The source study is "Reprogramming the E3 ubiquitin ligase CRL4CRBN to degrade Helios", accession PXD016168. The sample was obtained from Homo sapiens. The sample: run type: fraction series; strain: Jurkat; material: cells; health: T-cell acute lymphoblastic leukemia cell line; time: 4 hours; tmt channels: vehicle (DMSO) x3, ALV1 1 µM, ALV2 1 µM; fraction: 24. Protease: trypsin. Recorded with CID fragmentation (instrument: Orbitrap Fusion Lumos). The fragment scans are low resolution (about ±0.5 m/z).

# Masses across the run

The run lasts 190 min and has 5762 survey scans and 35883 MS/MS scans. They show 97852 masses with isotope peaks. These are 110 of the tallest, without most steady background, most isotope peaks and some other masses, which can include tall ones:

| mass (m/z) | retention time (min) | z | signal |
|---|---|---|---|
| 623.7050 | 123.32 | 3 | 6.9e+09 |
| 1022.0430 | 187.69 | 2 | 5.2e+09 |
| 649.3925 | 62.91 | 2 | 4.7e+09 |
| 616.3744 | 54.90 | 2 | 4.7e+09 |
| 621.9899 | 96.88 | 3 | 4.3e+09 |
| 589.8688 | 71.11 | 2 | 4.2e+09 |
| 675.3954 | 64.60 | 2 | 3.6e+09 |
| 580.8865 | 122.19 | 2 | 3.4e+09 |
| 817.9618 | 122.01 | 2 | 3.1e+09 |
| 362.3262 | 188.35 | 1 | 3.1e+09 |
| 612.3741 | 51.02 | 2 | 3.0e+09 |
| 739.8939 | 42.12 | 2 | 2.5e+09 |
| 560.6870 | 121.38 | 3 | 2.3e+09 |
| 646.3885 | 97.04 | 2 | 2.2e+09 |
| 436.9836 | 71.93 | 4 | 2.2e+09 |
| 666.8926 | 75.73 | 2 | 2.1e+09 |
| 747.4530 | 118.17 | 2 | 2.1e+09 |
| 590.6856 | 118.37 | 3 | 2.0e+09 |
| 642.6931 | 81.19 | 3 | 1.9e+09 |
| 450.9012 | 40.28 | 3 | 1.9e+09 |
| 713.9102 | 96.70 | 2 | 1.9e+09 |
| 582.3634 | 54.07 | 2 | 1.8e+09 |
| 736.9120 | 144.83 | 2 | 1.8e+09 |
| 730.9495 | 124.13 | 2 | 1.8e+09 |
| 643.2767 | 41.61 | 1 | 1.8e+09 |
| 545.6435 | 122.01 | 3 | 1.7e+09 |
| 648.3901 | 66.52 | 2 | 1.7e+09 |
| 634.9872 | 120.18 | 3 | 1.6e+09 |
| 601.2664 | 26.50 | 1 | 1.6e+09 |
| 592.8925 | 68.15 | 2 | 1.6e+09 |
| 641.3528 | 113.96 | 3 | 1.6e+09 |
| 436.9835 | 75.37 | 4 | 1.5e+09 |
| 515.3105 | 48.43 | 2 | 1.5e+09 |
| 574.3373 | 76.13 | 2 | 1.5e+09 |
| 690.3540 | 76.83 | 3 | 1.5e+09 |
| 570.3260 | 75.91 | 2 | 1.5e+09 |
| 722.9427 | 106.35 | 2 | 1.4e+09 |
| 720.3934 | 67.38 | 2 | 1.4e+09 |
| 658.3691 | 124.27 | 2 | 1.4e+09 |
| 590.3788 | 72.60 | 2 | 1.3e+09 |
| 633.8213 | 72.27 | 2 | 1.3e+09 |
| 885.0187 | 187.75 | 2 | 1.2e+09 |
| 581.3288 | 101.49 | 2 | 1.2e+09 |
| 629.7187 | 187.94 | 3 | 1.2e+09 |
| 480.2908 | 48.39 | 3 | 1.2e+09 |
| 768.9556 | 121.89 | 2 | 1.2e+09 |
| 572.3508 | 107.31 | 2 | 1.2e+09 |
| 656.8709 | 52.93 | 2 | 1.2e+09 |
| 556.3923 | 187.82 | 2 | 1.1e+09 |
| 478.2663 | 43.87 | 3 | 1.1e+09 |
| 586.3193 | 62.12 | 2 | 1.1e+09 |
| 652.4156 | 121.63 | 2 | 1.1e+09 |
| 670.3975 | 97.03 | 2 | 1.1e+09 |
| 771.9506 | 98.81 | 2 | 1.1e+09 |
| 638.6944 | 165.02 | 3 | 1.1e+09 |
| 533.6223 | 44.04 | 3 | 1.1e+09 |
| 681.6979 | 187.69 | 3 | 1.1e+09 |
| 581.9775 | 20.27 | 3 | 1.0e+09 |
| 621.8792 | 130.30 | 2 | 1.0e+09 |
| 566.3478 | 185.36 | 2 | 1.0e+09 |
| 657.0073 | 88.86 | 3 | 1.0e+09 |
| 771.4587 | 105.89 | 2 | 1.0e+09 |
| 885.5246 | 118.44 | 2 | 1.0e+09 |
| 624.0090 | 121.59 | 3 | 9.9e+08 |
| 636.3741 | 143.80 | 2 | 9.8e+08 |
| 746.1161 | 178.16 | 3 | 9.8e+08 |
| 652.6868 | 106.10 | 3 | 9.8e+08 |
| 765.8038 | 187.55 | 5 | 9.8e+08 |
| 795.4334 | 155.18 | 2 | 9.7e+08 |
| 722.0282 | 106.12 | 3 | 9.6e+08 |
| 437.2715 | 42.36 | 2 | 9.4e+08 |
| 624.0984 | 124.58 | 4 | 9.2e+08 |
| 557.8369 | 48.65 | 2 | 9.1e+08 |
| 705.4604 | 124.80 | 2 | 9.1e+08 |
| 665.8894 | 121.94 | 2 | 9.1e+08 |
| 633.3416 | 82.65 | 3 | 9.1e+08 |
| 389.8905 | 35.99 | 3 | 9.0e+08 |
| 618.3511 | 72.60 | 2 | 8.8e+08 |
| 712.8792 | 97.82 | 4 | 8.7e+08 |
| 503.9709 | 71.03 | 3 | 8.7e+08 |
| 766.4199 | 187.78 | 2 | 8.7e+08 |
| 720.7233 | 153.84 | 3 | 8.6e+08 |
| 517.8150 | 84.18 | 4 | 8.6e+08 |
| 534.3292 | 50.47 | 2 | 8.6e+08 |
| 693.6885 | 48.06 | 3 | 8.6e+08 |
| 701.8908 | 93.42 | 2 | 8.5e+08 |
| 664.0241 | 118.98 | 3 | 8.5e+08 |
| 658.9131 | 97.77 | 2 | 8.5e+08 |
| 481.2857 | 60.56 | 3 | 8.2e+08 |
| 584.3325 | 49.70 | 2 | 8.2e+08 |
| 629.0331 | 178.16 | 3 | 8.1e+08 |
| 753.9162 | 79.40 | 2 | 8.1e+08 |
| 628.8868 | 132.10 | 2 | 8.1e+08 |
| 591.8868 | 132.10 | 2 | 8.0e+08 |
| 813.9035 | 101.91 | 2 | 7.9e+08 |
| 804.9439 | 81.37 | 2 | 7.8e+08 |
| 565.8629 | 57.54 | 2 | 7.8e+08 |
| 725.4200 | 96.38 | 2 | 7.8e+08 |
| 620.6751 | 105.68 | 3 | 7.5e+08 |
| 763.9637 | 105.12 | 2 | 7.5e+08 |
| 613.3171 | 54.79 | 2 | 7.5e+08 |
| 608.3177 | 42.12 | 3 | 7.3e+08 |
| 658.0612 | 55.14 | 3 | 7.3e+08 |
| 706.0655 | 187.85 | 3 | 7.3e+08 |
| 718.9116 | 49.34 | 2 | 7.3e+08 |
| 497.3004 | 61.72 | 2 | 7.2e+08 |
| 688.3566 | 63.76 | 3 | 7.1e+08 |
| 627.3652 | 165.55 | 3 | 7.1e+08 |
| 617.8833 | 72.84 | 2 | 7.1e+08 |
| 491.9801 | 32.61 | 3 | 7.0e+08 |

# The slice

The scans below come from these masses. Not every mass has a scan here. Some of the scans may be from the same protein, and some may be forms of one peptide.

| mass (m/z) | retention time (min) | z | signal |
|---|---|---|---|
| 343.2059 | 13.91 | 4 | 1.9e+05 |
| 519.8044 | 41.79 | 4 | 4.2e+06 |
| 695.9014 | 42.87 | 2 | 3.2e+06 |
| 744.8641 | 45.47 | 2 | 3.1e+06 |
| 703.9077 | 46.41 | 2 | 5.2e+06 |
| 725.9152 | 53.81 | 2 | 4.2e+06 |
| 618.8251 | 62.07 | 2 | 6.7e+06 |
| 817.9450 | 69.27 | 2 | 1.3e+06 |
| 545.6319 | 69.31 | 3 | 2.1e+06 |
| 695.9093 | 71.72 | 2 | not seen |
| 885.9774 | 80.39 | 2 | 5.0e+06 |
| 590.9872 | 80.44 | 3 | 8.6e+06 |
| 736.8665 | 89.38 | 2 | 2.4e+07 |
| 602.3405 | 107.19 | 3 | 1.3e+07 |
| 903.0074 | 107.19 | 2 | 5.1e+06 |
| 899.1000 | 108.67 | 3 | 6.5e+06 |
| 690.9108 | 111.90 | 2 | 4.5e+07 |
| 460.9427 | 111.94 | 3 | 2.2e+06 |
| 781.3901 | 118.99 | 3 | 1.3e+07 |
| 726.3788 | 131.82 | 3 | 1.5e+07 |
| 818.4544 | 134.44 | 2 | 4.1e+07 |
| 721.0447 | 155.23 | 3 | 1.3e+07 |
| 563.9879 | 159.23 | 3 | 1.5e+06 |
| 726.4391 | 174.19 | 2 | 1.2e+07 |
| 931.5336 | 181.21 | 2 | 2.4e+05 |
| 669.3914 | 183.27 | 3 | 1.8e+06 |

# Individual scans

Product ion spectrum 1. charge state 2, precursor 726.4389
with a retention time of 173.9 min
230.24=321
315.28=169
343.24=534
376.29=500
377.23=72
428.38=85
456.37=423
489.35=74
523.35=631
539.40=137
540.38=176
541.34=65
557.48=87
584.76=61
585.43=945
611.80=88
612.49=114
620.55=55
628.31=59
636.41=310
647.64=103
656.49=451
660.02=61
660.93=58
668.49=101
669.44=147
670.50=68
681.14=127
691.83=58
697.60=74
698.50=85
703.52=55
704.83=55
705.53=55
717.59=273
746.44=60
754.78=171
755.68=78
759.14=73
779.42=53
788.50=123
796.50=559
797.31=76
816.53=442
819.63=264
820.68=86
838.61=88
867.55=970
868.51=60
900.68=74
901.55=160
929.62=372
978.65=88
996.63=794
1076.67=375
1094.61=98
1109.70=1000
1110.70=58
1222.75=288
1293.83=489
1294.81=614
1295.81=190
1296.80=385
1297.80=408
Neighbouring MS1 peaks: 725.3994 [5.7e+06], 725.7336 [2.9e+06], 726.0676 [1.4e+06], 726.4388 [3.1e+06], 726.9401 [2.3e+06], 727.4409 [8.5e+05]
Ion assignments: 376.29 [y1 +K[TMT6plex]]; 523.35 [y2 +F]; 636.41 [y3 +I]; 796.50 [y4 +C[Carbamidomethyl]]; 867.55 [y5 +A]; 996.63 [y6 +E]; 1109.70 [y7 +L]; 343.24 [b1 +[TMT6plex]-L]; 456.37 [b2 +L]; 585.43 [b3 +E]; 656.49 [b4 +A]; 816.53 [b5 +C[Carbamidomethyl]]; 929.62 [b6 +I]; 1076.67 [b7 +F]; 779.42 [y4-NH3]; 978.65 [y6-H2O]; 315.28 [a1]; 428.38 [a2]; 557.48 [a3]; 788.50 [a5]; 901.55 [a6]; 717.59 [precursor-H2O++]; 377.23 [y1 isotope]; 797.31 [y4 isotope]; 868.51 [y5 isotope]; 1110.70 [y7 isotope]
Best hit: [TMT6plex]-LLEAC[Carbamidomethyl]IFK[TMT6plex]
Probability correct: 99%
Source protein: Nesprin-2 (SYNE2, Q8WXH0)

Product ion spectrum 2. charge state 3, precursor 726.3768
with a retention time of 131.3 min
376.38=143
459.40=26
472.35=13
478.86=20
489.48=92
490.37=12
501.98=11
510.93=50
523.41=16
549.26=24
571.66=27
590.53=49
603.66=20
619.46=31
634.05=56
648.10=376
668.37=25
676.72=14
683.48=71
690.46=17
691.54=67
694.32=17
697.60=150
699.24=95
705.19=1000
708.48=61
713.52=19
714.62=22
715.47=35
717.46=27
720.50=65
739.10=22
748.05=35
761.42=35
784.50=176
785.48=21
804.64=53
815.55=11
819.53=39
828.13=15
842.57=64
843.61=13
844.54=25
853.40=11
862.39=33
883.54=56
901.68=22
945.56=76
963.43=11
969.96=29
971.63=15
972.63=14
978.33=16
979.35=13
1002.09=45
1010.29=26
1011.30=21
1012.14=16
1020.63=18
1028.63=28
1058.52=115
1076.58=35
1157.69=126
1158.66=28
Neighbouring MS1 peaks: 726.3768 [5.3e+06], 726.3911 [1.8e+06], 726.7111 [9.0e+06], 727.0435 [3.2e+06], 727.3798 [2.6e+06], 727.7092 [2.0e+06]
Ion assignments: 376.38 [y1 +K[TMT6plex]]; 683.48 [y3 +C[Carbamidomethyl]M[Oxidation]]; 784.50 [y4 +T]; 883.54 [y5 +V]; 1020.63 [y6 +H]; 510.93 [y6++]; 668.37 [y8++ +WE]; 842.57 [b5]; 1028.63 [b6 +W]; 1157.69 [b7 +E]; 648.10 [b8++ +H]; 697.60 [b9++ +V]; 748.05 [b10++ +T]; 901.68 [b12++ +C[Carbamidomethyl]M[Oxidation]]; 785.48 [y4 isotope]; 843.61 [b5 isotope]; 1158.66 [b7 isotope]
Best hit: [TMT6plex]-IELQEWEHVTC[Carbamidomethyl]M[Oxidation]K[TMT6plex]
Probability correct: 99%
Source protein: Cleavage and polyadenylation specificity factor subunit 1 (CPSF1, Q10570)

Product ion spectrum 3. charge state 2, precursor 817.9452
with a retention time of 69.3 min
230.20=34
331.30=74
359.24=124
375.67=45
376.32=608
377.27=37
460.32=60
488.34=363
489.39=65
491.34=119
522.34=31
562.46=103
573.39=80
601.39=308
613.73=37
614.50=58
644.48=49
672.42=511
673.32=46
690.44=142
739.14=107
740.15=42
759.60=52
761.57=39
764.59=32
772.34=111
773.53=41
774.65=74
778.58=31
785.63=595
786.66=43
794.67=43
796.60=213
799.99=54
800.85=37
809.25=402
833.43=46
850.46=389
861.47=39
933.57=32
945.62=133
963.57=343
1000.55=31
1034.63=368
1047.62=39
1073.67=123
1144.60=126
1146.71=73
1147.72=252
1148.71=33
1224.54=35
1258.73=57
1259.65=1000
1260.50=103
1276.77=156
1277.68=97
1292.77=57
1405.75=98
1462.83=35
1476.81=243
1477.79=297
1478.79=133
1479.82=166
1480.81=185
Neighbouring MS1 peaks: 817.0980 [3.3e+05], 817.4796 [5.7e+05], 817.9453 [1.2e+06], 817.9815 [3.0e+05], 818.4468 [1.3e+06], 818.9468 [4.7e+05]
Ion assignments: 376.32 [y1 +K[TMT6plex]]; 491.34 [y2 +D]; 562.46 [y3 +A]; 690.44 [y4 +Q]; 850.46 [y5 +C[Carbamidomethyl]]; 963.57 [y6 +L]; 1034.63 [y7 +A]; 1147.72 [y8 +L]; 1276.77 [y9 +E]; 359.24 [b1 +[TMT6plex]-E]; 488.34 [b2 +E]; 601.39 [b3 +L]; 672.42 [b4 +A]; 785.63 [b5 +L]; 945.62 [b6 +C[Carbamidomethyl]]; 1073.67 [b7 +Q]; 1144.60 [b8 +A]; 1259.65 [b9 +D]; 833.43 [y5-NH3]; 1258.73 [y9-H2O]; 331.30 [a1]; 460.32 [a2]; 573.39 [a3]; 644.48 [a4]; 809.25 [precursor-H2O++]; 377.27 [y1 isotope]; 489.39 [b2 isotope]; 786.66 [b5 isotope]; 1148.71 [y8 isotope]; 1260.50 [b9 isotope]; 1277.68 [y9 isotope]
Best hit: [TMT6plex]-EELALC[Carbamidomethyl]QADK[TMT6plex]
Probability correct: 99%
Source protein: Centlein (CNTLN, Q9NXG0)

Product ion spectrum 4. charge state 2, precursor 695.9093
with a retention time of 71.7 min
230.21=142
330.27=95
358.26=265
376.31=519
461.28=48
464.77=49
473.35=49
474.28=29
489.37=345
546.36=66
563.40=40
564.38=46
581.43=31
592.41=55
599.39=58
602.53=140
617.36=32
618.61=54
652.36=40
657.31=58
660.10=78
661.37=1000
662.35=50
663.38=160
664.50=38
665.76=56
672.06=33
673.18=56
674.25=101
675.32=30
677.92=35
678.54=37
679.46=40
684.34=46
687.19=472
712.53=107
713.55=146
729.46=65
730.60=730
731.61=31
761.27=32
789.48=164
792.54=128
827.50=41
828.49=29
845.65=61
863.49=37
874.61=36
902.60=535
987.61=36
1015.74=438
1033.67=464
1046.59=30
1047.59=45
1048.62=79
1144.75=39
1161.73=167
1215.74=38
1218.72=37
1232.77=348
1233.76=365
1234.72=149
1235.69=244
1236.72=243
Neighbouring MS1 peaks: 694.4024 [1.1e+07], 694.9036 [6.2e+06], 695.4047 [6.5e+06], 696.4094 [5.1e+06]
Ion assignments: 376.31 [y1 +K[TMT6plex]]; 602.53 [y3 +LI]; 730.60 [y4 +Q]; 845.65 [y5 +D]; 902.60 [y6 +G]; 1033.67 [y7 +M]; 358.26 [b1 +[TMT6plex]-Q]; 546.36 [b3 +MG]; 661.37 [b4 +D]; 789.48 [b5 +Q]; 1015.74 [b7 +LI]; 712.53 [y4-H2O]; 713.55 [y4-NH3]; 827.50 [y5-H2O]; 330.27 [a1]; 461.28 [a2]; 874.61 [a6]; 987.61 [a7]; 489.37 [b2 or y2]; 687.19 [precursor-H2O++]; 662.35 [b4 isotope]; 731.61 [y4 isotope]
Best hit: [TMT6plex]-QMGDQLIK[TMT6plex]
Probability correct: 99%
Source protein: Nesprin-2 (SYNE2, Q8WXH0)

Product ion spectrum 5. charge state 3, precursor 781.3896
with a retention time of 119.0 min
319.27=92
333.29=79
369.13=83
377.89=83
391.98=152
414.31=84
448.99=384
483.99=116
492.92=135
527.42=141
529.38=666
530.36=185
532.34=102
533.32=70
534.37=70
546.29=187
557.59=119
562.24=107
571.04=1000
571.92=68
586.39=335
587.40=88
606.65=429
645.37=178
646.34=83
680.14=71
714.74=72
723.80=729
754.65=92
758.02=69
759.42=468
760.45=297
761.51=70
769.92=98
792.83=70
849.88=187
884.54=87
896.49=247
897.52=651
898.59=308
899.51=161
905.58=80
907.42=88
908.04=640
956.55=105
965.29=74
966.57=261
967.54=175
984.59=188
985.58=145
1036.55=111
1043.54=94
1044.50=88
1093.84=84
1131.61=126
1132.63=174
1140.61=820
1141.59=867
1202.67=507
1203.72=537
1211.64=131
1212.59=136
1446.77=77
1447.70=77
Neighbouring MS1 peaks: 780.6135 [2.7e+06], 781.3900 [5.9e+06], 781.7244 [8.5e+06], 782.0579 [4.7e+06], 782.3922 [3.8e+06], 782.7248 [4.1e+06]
Ion assignments: 546.29 [y4]; 645.37 [y5 +V]; 759.42 [y6 +N]; 896.49 [y7 +H]; 448.99 [y7++]; 1043.54 [y8 +F]; 1140.61 [y9 +P]; 571.04 [y9++]; 1211.64 [y10 +A]; 606.65 [y10++]; 680.14 [y11++ +F]; 907.42 [y16++]; 965.29 [y17++ +D]; 414.31 [b2 +[TMT6plex]-AI]; 529.38 [b3 +D]; 586.39 [b4 +G]; 391.98 [b6++ +PV]; 897.52 [b7 +D]; 984.59 [b8 +S]; 492.92 [b8++]; 1131.61 [b9 +F]; 1202.67 [b10 +A]; 1446.77 [b12 +PF]; 792.83 [b13++ +H]; 849.88 [b14++ +N]; 966.57 [b8-H2O]; 557.59 [b9-H2O++]; 723.80 [b12++ or y12++]; 530.36 [b3 isotope]; 587.40 [b4 isotope]; 646.34 [y5 isotope]; 760.45 [y6 isotope]; 898.59 [b7 isotope]; 967.54 [b8-H2O isotope]; 985.58 [b8 isotope]; 1447.70 [b12 isotope]
Best hit: [TMT6plex]-AIDGPVDSFAPFHNVNC[Carbamidomethyl]PR
Probability correct: 99%
Source protein: Cleavage and polyadenylation specificity factor subunit 1 (CPSF1, Q10570)

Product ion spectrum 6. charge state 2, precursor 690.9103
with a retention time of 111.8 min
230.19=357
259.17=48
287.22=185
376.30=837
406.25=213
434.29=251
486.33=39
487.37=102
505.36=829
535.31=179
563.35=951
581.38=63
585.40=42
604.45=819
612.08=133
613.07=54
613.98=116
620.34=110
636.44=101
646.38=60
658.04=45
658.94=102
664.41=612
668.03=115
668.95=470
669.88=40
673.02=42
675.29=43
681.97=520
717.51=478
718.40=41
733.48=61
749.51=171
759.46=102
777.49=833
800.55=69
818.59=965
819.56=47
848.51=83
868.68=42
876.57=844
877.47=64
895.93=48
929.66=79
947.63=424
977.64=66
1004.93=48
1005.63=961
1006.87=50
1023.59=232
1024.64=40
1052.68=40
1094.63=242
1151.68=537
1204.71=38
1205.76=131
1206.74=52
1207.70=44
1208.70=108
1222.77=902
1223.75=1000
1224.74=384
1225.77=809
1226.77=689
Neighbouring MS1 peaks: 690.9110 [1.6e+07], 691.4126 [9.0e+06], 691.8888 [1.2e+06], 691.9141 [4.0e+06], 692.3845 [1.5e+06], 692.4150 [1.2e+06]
Ion assignments: 376.30 [y1 +K[TMT6plex]]; 505.36 [y2 +E]; 604.45 [y3 +V]; 717.51 [y4 +L]; 818.59 [y5 +T]; 947.63 [y6 +E]; 1094.63 [y7 +F]; 287.22 [b1 +[TMT6plex]-G]; 434.29 [b2 +F]; 563.35 [b3 +E]; 664.41 [b4 +T]; 777.49 [b5 +L]; 876.57 [b6 +V]; 1005.63 [b7 +E]; 487.37 [y2-H2O]; 800.55 [y5-H2O]; 929.66 [y6-H2O]; 646.38 [b4-H2O]; 759.46 [b5-H2O]; 259.17 [a1]; 406.25 [a2]; 535.31 [a3]; 636.44 [a4]; 749.51 [a5]; 977.64 [a7]; 681.97 [precursor-H2O++]; 718.40 [y4 isotope]; 819.56 [y5 isotope]; 877.47 [b6 isotope]
Best hit: [TMT6plex]-GFETLVEK[TMT6plex]
Probability correct: 99%
Source protein: Phosphatidylinositol-3-phosphate phosphatase MTMR1 (MTMR1, Q13613)

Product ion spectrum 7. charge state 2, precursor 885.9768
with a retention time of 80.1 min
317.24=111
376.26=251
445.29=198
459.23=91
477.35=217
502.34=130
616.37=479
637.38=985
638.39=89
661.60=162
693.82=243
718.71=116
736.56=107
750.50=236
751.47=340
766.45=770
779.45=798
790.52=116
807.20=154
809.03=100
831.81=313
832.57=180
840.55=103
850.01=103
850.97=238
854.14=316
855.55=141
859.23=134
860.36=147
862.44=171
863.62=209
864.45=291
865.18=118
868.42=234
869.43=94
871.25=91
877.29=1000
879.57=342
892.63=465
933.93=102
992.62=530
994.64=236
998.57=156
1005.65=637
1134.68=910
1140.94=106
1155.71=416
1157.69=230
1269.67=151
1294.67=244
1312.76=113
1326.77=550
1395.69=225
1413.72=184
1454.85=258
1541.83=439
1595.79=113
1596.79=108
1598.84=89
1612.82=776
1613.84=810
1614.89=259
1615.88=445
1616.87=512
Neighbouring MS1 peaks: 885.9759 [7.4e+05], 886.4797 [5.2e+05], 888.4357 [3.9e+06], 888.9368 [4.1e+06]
Ion assignments: 376.26 [y1 +K[TMT6plex]]; 477.35 [y2 +T]; 637.38 [y3 +C[Carbamidomethyl]]; 766.45 [y4 +E]; 879.57 [y5 +L]; 992.62 [y6 +L]; 1155.71 [y7 +Y]; 1269.67 [y8 +N]; 1326.77 [y9 +G]; 1454.85 [y10 +Q]; 317.24 [b1 +[TMT6plex]-S]; 445.29 [b2 +Q]; 502.34 [b3 +G]; 616.37 [b4 +N]; 779.45 [b5 +Y]; 892.63 [b6 +L]; 1005.65 [b7 +L]; 1134.68 [b8 +E]; 1294.67 [b9 +C[Carbamidomethyl]]; 1395.69 [b10 +T]; 877.29 [precursor-H2O++]; 638.39 [y3 isotope]
Best hit: [TMT6plex]-SQGNYLLEC[Carbamidomethyl]TK[TMT6plex]
Probability correct: 99%
Source protein: Nesprin-2 (SYNE2, Q8WXH0)

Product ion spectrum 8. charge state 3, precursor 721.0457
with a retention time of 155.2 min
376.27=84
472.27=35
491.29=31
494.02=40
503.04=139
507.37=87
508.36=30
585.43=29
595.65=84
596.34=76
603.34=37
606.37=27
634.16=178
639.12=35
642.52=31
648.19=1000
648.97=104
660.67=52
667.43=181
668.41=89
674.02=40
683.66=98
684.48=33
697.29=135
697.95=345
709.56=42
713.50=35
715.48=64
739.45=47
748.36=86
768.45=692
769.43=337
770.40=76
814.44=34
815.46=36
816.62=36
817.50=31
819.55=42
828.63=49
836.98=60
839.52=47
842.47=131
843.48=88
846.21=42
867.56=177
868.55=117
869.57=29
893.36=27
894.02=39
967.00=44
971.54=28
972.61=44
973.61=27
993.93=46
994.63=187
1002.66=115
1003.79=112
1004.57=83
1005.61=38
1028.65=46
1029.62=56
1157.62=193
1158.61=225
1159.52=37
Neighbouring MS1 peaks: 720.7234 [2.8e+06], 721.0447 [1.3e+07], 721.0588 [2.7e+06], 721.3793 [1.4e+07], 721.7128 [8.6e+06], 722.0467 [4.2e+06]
Compared with scan 2, the neutral mass is about 15.99 Da lighter. The peaks in common include that scan's b5, b6, b7, b8++, b9++, b10++ and y1. Shifted by that mass, divided by the ion's charge: that scan's y3 to 667.43, y4 to 768.45, y5 to 867.56, y6++ to 503.04.
Ion assignments: 376.27 [y1 +K[TMT6plex]]; 507.37 [y2 +M]; 667.43 [y3 +C[Carbamidomethyl]]; 768.45 [y4 +T]; 867.56 [y5 +V]; 503.04 [y6++ +H]; 472.27 [b2 +[TMT6plex]-IE]; 585.43 [b3 +L]; 713.50 [b4 +Q]; 842.47 [b5 +E]; 1028.65 [b6 +W]; 1157.62 [b7 +E]; 648.19 [b8++ +H]; 697.29 [b9++ +V]; 748.36 [b10++ +T]; 508.36 [y2 isotope]; 668.41 [y3 isotope]; 769.43 [y4 isotope]; 843.48 [b5 isotope]; 868.55 [y5 isotope]
Best hit: [TMT6plex]-IELQEWEHVTC[Carbamidomethyl]MK[TMT6plex]
Probability correct: 99%
Source protein: Cleavage and polyadenylation specificity factor subunit 1 (CPSF1, Q10570)

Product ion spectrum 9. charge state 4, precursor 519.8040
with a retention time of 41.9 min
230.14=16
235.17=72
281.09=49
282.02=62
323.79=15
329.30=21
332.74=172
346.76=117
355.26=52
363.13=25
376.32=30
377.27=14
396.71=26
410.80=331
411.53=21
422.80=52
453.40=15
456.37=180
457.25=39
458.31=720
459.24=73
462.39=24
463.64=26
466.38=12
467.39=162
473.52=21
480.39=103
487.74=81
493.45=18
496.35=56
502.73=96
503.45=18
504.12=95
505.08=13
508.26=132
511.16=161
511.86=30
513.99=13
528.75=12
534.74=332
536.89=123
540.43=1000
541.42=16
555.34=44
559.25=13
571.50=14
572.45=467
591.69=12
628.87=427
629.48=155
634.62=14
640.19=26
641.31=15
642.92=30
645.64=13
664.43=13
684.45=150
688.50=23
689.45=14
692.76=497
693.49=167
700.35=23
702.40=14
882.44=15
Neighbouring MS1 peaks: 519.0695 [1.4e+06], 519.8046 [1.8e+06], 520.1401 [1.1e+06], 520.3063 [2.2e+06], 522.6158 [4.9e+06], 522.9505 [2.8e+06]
Ion assignments: 376.32 [y1 +K[TMT6plex]]; 504.12 [y2 +Q]; 688.50 [y4 +PS]; 422.80 [y5++ +R]; 480.39 [y6++ +D]; 536.89 [y7++ +I]; 572.45 [y8++ +A]; 628.87 [y9++ +L]; 692.76 [y10++ +Q]; 508.26 [y11+++ +H]; 540.43 [y12+++ +P]; 329.30 [b1 +[TMT6plex]-V]; 458.31 [b2 +E]; 555.34 [b3 +P]; 346.76 [b4++ +H]; 410.80 [b5++ +Q]; 467.39 [b6++ +L]; 502.73 [b7++ +A]; 459.24 [b2 isotope]; 505.08 [y2 isotope]
Best hit: [TMT6plex]-VEPHQLAIDRPSQK[TMT6plex]
Probability correct: 99%
Source protein: Alpha-tubulin N-acetyltransferase 1 (ATAT1, Q5SQI0)

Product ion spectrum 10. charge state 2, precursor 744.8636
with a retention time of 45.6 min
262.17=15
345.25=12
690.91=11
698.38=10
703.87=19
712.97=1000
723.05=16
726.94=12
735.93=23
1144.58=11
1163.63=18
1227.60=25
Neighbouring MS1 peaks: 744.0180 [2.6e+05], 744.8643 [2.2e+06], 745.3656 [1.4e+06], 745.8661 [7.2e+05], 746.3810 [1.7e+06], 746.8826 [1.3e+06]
Ion assignments: 262.17 [y2 +SR]; 345.25 [b1 +[TMT6plex]-D]; 1227.60 [b9]; 735.93 [precursor-H2O++]
Best hit: [TMT6plex]-DLSGM[Oxidation]FTTESR
Probability correct: 60%
Runners-up: something unlisted (confidence 40%)
Source protein: Cleavage and polyadenylation specificity factor subunit 1 (CPSF1, Q10570), if the peptide is right

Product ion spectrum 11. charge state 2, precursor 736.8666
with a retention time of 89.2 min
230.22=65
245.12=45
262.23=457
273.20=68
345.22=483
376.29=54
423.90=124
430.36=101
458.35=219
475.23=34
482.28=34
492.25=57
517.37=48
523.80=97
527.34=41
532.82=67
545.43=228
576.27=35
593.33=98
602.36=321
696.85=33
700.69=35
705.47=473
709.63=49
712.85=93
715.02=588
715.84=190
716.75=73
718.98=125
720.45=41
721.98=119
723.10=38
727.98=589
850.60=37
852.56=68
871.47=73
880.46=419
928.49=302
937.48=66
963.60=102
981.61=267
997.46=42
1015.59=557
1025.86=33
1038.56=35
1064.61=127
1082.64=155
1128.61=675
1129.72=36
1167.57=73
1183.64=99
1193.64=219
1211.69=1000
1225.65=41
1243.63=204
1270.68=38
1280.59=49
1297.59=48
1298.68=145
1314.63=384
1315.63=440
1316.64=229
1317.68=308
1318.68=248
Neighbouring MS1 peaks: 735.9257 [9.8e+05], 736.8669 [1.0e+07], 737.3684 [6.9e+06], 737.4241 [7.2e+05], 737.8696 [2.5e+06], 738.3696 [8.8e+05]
Ion assignments: 262.23 [y2 +SR]; 492.25 [y4 +TE]; 593.33 [y5 +T]; 871.47 [y7 +MF]; 928.49 [y8 +G]; 1015.59 [y9 +S]; 1128.61 [y10 +L]; 345.22 [b1 +[TMT6plex]-D]; 458.35 [b2 +L]; 545.43 [b3 +S]; 602.36 [b4 +G]; 880.46 [b6 +MF]; 981.61 [b7 +T]; 1082.64 [b8 +T]; 1211.69 [b9 +E]; 1298.68 [b10 +S]; 245.12 [y2-NH3]; 475.23 [y4-NH3]; 576.27 [y5-NH3]; 997.46 [y9-H2O]; 527.34 [b3-H2O]; 963.60 [b7-H2O]; 1064.61 [b8-H2O]; 1193.64 [b9-H2O]; 1280.59 [b10-H2O]; 430.36 [a2]; 517.37 [a3]; 852.56 [a6]; 1183.64 [a9]; 1270.68 [a10]; 727.98 [precursor-H2O++]; 1129.72 [y10 isotope]
Best hit: [TMT6plex]-DLSGMFTTESR
Probability correct: 99%
Source protein: Cleavage and polyadenylation specificity factor subunit 1 (CPSF1, Q10570)

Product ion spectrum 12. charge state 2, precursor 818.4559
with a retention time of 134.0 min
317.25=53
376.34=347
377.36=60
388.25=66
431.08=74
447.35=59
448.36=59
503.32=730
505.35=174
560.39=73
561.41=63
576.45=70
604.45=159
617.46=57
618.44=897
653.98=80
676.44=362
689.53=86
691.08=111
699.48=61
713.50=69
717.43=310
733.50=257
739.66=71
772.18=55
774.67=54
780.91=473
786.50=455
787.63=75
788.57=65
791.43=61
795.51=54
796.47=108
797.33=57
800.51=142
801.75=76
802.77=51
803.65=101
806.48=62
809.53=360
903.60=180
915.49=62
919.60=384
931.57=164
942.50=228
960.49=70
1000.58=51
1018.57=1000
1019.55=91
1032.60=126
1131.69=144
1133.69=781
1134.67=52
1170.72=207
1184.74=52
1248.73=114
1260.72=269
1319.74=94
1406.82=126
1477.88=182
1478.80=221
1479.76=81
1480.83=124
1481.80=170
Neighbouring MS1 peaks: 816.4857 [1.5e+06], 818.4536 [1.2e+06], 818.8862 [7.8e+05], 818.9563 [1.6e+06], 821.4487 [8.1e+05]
Ion assignments: 376.34 [y1 +K[TMT6plex]]; 560.39 [y3 +AL]; 689.53 [y4 +E]; 931.57 [y6 +EL]; 1018.57 [y7 +S]; 618.44 [b3 +[TMT6plex]-QME]; 1260.72 [b9]; 1000.58 [y7-H2O]; 806.48 [a5]; 809.53 [precursor-H2O++]; 377.36 [y1 isotope]; 1019.55 [y7 isotope]
Best hit: [TMT6plex]-QMESELEALK[TMT6plex]
Probability correct: 60%
Runners-up: [TMT6plex]-SADTLWDIQK[TMT6plex] at M+1 (confidence 10%); something unlisted (confidence 30%)
The evidence is split between these peptides.
Source protein: Serine/threonine-protein kinase MRCK beta (CDC42BPB, Q9Y5S2), if the peptide is right

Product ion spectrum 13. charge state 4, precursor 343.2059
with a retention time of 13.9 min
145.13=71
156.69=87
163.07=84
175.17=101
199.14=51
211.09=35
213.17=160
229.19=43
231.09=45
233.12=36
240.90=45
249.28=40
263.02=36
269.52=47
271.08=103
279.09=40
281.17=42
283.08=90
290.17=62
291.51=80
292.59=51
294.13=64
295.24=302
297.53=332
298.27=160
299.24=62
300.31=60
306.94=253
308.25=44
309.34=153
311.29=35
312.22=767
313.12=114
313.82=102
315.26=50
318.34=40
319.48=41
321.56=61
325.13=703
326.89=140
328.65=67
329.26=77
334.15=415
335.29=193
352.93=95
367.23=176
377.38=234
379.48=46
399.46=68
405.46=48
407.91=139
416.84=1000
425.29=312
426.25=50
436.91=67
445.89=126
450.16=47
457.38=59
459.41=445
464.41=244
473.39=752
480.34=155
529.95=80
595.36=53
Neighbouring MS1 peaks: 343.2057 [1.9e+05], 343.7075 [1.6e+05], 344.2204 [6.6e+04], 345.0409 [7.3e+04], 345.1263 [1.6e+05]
Ion assignments: 175.17 [y1 +R]; 312.22 [y2 +H]; 156.69 [y2++]; 425.29 [y3 +I]; 213.17 [y3++]; 595.36 [y5 +GI]; 298.27 [y5++]; 334.15 [y6++ +A]; 377.38 [y7++ +S]; 445.89 [y8++ +H]; 367.23 [b1 +[TMT6plex]-H]; 480.34 [b2 +L]; 309.34 [b3++ +H]; 352.93 [b4++ +S]; 416.84 [b6++ +AG]; 473.39 [b7++ +I]; 529.95 [b8++ +I]; 407.91 [b6-H2O++]; 464.41 [b7-H2O++]; 426.25 [y3 isotope]
Best hit: [TMT6plex]-HLHSAGIIHR
Probability correct: 99%
Source protein: Mitogen-activated protein kinase 9 (MAPK9, P45984) (or a close relative)

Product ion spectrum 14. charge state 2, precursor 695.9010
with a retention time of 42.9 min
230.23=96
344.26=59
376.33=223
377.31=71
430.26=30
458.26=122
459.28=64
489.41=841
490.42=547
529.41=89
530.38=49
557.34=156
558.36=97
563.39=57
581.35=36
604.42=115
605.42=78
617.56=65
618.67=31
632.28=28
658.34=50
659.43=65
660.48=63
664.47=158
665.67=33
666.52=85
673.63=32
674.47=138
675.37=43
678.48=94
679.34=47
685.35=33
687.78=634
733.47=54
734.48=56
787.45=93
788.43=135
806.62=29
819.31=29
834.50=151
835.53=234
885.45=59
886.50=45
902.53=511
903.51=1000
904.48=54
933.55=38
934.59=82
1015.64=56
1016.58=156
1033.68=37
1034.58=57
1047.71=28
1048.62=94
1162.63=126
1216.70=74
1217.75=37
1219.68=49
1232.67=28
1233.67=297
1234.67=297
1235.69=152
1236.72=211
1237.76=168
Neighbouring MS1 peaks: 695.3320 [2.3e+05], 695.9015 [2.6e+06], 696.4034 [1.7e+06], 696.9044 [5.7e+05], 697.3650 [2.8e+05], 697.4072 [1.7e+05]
Ion assignments: 376.33 [y1 +K[TMT6plex]]; 489.41 [y2 +I]; 604.42 [y3 +D]; 733.47 [y4 +E]; 834.50 [y5 +T]; 933.55 [y6 +V]; 1047.71 [y7 +N]; 344.26 [b1 +[TMT6plex]-N]; 458.26 [b2 +N]; 557.34 [b3 +V]; 658.34 [b4 +T]; 787.45 [b5 +E]; 902.53 [b6 +D]; 1015.64 [b7 +I]; 885.45 [b6-NH3]; 430.26 [a2]; 529.41 [a3]; 687.78 [precursor-NH3++]; 377.31 [y1 isotope]
Best hit: [TMT6plex]-NNVTEDIK[TMT6plex]
Probability correct: 99%
Source protein: Nesprin-2 (SYNE2, Q8WXH0)

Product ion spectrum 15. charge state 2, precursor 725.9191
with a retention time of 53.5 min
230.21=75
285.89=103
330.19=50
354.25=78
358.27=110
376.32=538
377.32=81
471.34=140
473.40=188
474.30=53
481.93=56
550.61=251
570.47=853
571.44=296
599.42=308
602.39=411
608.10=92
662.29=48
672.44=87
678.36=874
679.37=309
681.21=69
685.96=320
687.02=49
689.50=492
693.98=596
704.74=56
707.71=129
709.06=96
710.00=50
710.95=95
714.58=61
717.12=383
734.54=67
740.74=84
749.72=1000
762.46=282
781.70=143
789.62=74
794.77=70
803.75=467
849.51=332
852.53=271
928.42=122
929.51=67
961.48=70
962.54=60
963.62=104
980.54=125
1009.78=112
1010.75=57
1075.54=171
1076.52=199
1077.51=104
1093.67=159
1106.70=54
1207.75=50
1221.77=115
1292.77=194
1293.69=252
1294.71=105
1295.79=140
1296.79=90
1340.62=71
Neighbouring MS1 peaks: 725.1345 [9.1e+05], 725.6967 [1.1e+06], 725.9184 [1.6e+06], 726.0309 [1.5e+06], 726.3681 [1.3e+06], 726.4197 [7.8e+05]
Ion assignments: 376.32 [y1 +K[TMT6plex]]; 602.39 [y3 +PE]; 689.50 [y4 +S]; 852.53 [y5 +Y]; 980.54 [y6 +Q]; 1093.67 [y7 +L]; 358.27 [b2 +[TMT6plex]-GA]; 471.34 [b3 +L]; 599.42 [b4 +Q]; 762.46 [b5 +Y]; 849.51 [b6 +S]; 1075.54 [b8 +PE]; 672.44 [y4-NH3]; 963.62 [y6-NH3]; 481.93 [y6-H2O++]; 330.19 [a2]; 734.54 [a5]; 717.12 [precursor-H2O++]; 377.32 [y1 isotope]
Best hit: [TMT6plex]-GALQYSPEK[TMT6plex]
Probability correct: 99%
Source protein: Putative nuclease HARBI1 (HARBI1, Q96MB7)

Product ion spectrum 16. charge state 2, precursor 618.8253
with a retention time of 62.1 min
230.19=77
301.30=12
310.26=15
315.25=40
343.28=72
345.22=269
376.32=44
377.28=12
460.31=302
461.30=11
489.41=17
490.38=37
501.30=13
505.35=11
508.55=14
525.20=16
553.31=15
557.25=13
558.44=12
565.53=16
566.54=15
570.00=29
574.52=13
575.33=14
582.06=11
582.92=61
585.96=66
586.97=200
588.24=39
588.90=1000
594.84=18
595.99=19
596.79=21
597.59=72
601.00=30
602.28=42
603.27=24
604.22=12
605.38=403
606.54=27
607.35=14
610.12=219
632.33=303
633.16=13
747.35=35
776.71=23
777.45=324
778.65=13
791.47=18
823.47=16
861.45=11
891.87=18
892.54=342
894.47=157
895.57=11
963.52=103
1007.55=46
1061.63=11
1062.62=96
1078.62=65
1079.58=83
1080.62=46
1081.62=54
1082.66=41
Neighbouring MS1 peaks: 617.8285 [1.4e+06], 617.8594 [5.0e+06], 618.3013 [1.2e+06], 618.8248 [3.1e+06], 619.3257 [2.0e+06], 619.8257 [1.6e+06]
Ion assignments: 345.22 [y3 +AVR]; 460.31 [y4 +D]; 632.33 [y6 +GD]; 747.35 [y7 +D]; 894.47 [y8 +F]; 343.28 [b1 +[TMT6plex]-I]; 490.38 [b2 +F]; 605.38 [b3 +D]; 777.45 [b5 +GD]; 892.54 [b6 +D]; 963.52 [b7 +A]; 1062.62 [b8 +V]; 315.25 [a1]; 610.12 [precursor-H2O++]; 461.30 [y4 isotope]; 606.54 [b3 isotope]; 633.16 [y6 isotope]; 895.57 [y8 isotope]
Best hit: [TMT6plex]-IFDGDDAVR
Probability correct: 99%
Source protein: Diacylglycerol kinase theta (DGKQ, P52824)

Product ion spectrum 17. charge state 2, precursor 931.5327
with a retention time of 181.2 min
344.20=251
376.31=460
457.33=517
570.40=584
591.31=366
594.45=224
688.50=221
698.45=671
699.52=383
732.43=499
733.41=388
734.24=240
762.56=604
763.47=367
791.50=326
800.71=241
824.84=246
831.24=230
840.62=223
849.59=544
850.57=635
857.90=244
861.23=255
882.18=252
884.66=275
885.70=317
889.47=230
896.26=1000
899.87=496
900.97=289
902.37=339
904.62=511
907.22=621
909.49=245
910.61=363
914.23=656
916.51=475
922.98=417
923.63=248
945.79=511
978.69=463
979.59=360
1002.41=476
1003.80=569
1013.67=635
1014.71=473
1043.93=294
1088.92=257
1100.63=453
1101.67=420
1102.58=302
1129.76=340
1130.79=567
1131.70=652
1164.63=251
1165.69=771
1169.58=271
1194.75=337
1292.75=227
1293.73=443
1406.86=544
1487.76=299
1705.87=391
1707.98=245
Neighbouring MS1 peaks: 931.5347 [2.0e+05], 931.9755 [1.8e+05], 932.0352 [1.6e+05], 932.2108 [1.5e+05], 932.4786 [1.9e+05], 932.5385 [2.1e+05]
Ion assignments: 376.31 [y1 +K[TMT6plex]]; 594.45 [y3 +FA]; 762.56 [y5 +PA]; 849.59 [y6 +S]; 978.69 [y7 +E]; 1164.63 [y8 +W]; 1292.75 [y9 +Q]; 344.20 [b1 +[TMT6plex]-N]; 457.33 [b2 +I]; 570.40 [b3 +L]; 698.45 [b4 +Q]; 884.66 [b5 +W]; 1013.67 [b6 +E]; 1100.63 [b7 +S]; 699.52 [b4 isotope]; 763.47 [y5 isotope]; 979.59 [y7 isotope]; 1014.71 [b6 isotope]
Best hit: [TMT6plex]-NILQWESPAFAK[TMT6plex]
Probability correct: 99%
Source protein: Interleukin-10 receptor subunit beta (IL10RB, Q08334)

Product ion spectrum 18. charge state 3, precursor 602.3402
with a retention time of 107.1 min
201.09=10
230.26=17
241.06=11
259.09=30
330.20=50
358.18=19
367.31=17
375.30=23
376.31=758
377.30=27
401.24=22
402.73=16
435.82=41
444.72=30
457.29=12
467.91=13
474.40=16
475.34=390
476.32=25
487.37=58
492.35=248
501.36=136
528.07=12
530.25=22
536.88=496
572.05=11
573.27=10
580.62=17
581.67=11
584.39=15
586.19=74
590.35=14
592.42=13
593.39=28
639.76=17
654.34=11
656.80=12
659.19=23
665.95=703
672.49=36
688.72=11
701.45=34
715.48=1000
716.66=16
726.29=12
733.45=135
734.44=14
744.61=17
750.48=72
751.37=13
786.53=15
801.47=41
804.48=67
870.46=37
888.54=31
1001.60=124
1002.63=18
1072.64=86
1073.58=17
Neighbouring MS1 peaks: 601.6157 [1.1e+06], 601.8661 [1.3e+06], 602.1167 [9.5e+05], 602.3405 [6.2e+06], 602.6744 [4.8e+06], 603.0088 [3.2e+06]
Ion assignments: 376.31 [y1 +K[TMT6plex]]; 475.34 [y2 +V]; 733.45 [y4 +EE]; 804.48 [y5 +A]; 672.49 [b4]; 801.47 [b5 +E]; 888.54 [b6 +S]; 444.72 [b6++]; 1001.60 [b7 +L]; 501.36 [b7++]; 1072.64 [b8 +A]; 536.88 [b8++]; 665.95 [b10++ +EE]; 715.48 [b11++ +V]; 870.46 [b6-H2O]; 435.82 [b6-H2O++]; 492.35 [b7-H2O++]; 330.20 [a1]; 377.30 [y1 isotope]; 476.32 [y2 isotope]; 734.44 [y4 isotope]; 1002.63 [b7 isotope]; 1073.58 [b8 isotope]
Best hit: [TMT6plex]-QQSVESLAEEVK[TMT6plex]
Probability correct: 99%
Source protein: Nesprin-2 (SYNE2, Q8WXH0)

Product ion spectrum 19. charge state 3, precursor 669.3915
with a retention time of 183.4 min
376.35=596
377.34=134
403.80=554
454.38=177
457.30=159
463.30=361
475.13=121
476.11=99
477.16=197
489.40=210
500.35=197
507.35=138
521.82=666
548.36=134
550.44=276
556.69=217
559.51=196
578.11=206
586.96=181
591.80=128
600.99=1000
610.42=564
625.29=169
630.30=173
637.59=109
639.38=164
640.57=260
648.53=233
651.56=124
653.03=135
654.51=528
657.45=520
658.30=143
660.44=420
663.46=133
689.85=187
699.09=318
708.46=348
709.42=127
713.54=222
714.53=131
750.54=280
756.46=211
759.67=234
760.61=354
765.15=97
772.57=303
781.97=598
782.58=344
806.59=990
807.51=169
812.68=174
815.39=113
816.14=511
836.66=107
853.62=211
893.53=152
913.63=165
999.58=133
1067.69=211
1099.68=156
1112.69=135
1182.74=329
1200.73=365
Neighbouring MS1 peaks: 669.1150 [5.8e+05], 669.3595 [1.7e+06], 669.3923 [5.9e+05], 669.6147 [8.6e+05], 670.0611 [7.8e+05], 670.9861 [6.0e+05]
Ion assignments: nothing assigned
Best hit: unknown

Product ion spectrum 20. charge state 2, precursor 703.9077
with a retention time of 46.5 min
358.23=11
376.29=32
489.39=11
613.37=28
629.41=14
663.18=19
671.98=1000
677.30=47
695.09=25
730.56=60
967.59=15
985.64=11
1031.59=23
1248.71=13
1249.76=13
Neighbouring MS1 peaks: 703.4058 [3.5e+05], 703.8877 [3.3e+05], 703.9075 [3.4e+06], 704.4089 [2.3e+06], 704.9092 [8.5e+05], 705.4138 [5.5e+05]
Against scan 4, this peptide measures about 16.00 Da heavier. The peaks in common include scan 4's y1 and y4. Moved by the same mass: that scan's b4 to 677.30.
Ion assignments: 376.29 [y1 +K[TMT6plex]]; 489.39 [y2 +I]; 730.56 [y4 +QL]; 677.30 [b4]; 695.09 [precursor-H2O++]
Best hit: [TMT6plex]-QM[Oxidation]GDQLIK[TMT6plex]
Probability correct: 90%
Source protein: Nesprin-2 (SYNE2, Q8WXH0)

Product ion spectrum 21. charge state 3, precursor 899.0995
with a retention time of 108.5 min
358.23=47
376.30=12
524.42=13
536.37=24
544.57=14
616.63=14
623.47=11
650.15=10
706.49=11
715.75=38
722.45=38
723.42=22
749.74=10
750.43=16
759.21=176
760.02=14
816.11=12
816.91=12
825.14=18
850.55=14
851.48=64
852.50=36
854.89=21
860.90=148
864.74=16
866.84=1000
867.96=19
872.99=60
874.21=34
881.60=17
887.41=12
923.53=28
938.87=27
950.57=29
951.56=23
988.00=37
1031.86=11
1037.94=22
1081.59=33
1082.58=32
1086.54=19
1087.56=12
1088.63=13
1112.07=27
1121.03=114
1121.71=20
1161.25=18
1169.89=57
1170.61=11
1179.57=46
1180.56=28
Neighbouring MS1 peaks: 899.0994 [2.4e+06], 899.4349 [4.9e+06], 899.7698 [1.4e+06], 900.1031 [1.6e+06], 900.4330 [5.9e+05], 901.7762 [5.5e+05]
Ion assignments: 536.37 [y2 +C[Carbamidomethyl]K[TMT6plex]]; 722.45 [y3 +W]; 851.48 [y4 +E]; 950.57 [y5 +V]; 759.21 [y11++]; 872.99 [y13++ +LD]; 1121.03 [y17++]; 1169.89 [y18++ +P]; 358.23 [b1 +[TMT6plex]-Q]; 1179.57 [b8]; 623.47 [b4-H3PO4]; 1081.59 [b8-H3PO4]; 866.84 [precursor-H3PO4+++]; 723.42 [y3 isotope]; 852.50 [y4 isotope]; 1180.56 [b8 isotope]
Best hit: [TMT6plex]-QPS[Phospho]VETLDSPTGSHVEWC[Carbamidomethyl]K[TMT6plex]
Probability correct: 95%
Source protein: Phosphatidylinositol-3-phosphate phosphatase MTMR1 (MTMR1, Q13613)

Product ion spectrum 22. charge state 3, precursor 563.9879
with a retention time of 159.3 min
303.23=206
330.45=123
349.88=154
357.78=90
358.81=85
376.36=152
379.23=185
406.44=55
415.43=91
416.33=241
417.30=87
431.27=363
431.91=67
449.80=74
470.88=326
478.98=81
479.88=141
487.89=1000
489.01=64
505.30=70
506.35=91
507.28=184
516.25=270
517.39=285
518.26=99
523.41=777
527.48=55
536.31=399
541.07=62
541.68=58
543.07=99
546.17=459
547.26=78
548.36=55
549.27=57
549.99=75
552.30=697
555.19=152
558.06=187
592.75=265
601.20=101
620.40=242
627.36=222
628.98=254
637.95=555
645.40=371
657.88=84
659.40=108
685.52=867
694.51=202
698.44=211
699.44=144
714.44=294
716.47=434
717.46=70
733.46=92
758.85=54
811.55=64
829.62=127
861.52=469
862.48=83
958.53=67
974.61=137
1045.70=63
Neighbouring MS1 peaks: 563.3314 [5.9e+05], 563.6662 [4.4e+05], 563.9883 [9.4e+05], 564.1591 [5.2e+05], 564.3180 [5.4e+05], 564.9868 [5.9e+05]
Ion assignments: 303.23 [y2 +QR]; 416.33 [y3 +L]; 517.39 [y4 +T]; 645.40 [y5 +Q]; 716.47 [y6 +A]; 829.62 [y7 +L]; 415.43 [y7++]; 714.44 [b4]; 861.52 [b5 +F]; 431.27 [b5++]; 974.61 [b6 +L]; 487.89 [b6++]; 1045.70 [b7 +A]; 523.41 [b7++]; 637.95 [b9++ +QT]; 694.51 [b10++ +L]; 627.36 [y5-H2O]; 698.44 [y6-H2O]; 349.88 [y6-H2O++]; 811.55 [y7-H2O]; 406.44 [y7-H2O++]; 958.53 [y8-H2O]; 478.98 [b6-H2O++]; 628.98 [b9-H2O++]; 685.52 [b10-H2O++]; 558.06 [precursor-H2O+++]; 417.30 [y3 isotope]; 518.26 [y4 isotope]; 717.46 [y6 isotope]; 862.48 [b5 isotope]
Best hit: [TMT6plex]-QLNEFLAQTLQR
Probability correct: 99%
Source protein: Leukotriene A-4 hydrolase (LTA4H, P09960)

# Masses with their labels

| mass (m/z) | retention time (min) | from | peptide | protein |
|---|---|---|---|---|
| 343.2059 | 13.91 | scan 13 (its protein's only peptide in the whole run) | [TMT6plex]-HLHSAGIIHR | MAPK9 (or a close relative) (rests on one peptide) |
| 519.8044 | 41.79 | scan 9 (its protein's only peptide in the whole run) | [TMT6plex]-VEPHQLAIDRPSQK[TMT6plex] | ATAT1 (rests on one peptide) |
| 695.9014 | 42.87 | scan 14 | [TMT6plex]-NNVTEDIK[TMT6plex] | SYNE2 |
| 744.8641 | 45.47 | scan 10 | [TMT6plex]-DLSGM[Oxidation]FTTESR (uncertain) | CPSF1, if the peptide is right |
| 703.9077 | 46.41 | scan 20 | [TMT6plex]-QM[Oxidation]GDQLIK[TMT6plex] | SYNE2 |
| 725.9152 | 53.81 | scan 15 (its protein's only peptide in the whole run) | [TMT6plex]-GALQYSPEK[TMT6plex] | HARBI1 (rests on one peptide) |
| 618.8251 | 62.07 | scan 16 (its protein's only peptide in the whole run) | [TMT6plex]-IFDGDDAVR | DGKQ (rests on one peptide) |
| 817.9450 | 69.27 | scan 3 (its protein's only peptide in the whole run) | [TMT6plex]-EELALC[Carbamidomethyl]QADK[TMT6plex] | CNTLN (rests on one peptide) |
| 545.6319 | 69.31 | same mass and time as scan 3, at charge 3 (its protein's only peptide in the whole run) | [TMT6plex]-EELALC[Carbamidomethyl]QADK[TMT6plex] | CNTLN (rests on one peptide) |
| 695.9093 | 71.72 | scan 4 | [TMT6plex]-QMGDQLIK[TMT6plex] | SYNE2 |
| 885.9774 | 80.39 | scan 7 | [TMT6plex]-SQGNYLLEC[Carbamidomethyl]TK[TMT6plex] | SYNE2 |
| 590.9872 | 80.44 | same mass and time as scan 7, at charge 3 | [TMT6plex]-SQGNYLLEC[Carbamidomethyl]TK[TMT6plex] | SYNE2 |
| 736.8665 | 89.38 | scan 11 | [TMT6plex]-DLSGMFTTESR | CPSF1 |
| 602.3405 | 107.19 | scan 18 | [TMT6plex]-QQSVESLAEEVK[TMT6plex] | SYNE2 |
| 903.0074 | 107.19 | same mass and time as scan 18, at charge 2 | [TMT6plex]-QQSVESLAEEVK[TMT6plex] | SYNE2 |
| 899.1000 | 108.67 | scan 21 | [TMT6plex]-QPS[Phospho]VETLDSPTGSHVEWC[Carbamidomethyl]K[TMT6plex] | MTMR1 |
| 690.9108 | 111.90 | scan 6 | [TMT6plex]-GFETLVEK[TMT6plex] | MTMR1 |
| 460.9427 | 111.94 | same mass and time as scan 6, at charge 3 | [TMT6plex]-GFETLVEK[TMT6plex] | MTMR1 |
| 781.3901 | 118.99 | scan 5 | [TMT6plex]-AIDGPVDSFAPFHNVNC[Carbamidomethyl]PR | CPSF1 |
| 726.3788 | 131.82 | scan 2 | [TMT6plex]-IELQEWEHVTC[Carbamidomethyl]M[Oxidation]K[TMT6plex] | CPSF1 |
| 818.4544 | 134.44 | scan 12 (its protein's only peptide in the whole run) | [TMT6plex]-QMESELEALK[TMT6plex] (uncertain) | CDC42BPB, if the peptide is right (rests on one peptide) |
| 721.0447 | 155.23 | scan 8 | [TMT6plex]-IELQEWEHVTC[Carbamidomethyl]MK[TMT6plex] | CPSF1 |
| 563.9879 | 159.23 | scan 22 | [TMT6plex]-QLNEFLAQTLQR | LTA4H |
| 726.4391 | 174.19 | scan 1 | [TMT6plex]-LLEAC[Carbamidomethyl]IFK[TMT6plex] | SYNE2 |
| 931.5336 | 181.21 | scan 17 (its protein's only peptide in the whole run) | [TMT6plex]-NILQWESPAFAK[TMT6plex] | IL10RB (rests on one peptide) |
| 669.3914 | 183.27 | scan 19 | no label | - |

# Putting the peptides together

- Scans 1, 4, 7, 14, 18 and 20: 5 peptides of Nesprin-2 (SYNE2, Q8WXH0). These scans cover residues 905-912, 1428-1435, 2204-2214, 2779-2790 and 5975-5982 of its 6885 residues.
- Scans 2, 5, 8 and 11: 3 peptides of Cleavage and polyadenylation specificity factor subunit 1 (CPSF1, Q10570). These scans cover residues 703-713, 967-985 and 1092-1104 of its 1443 residues. Scan 10 may belong here too.
- Scans 6 and 21: 2 peptides of Phosphatidylinositol-3-phosphate phosphatase MTMR1 (MTMR1, Q13613). These scans cover residues 41-59 and 465-472 of its 665 residues.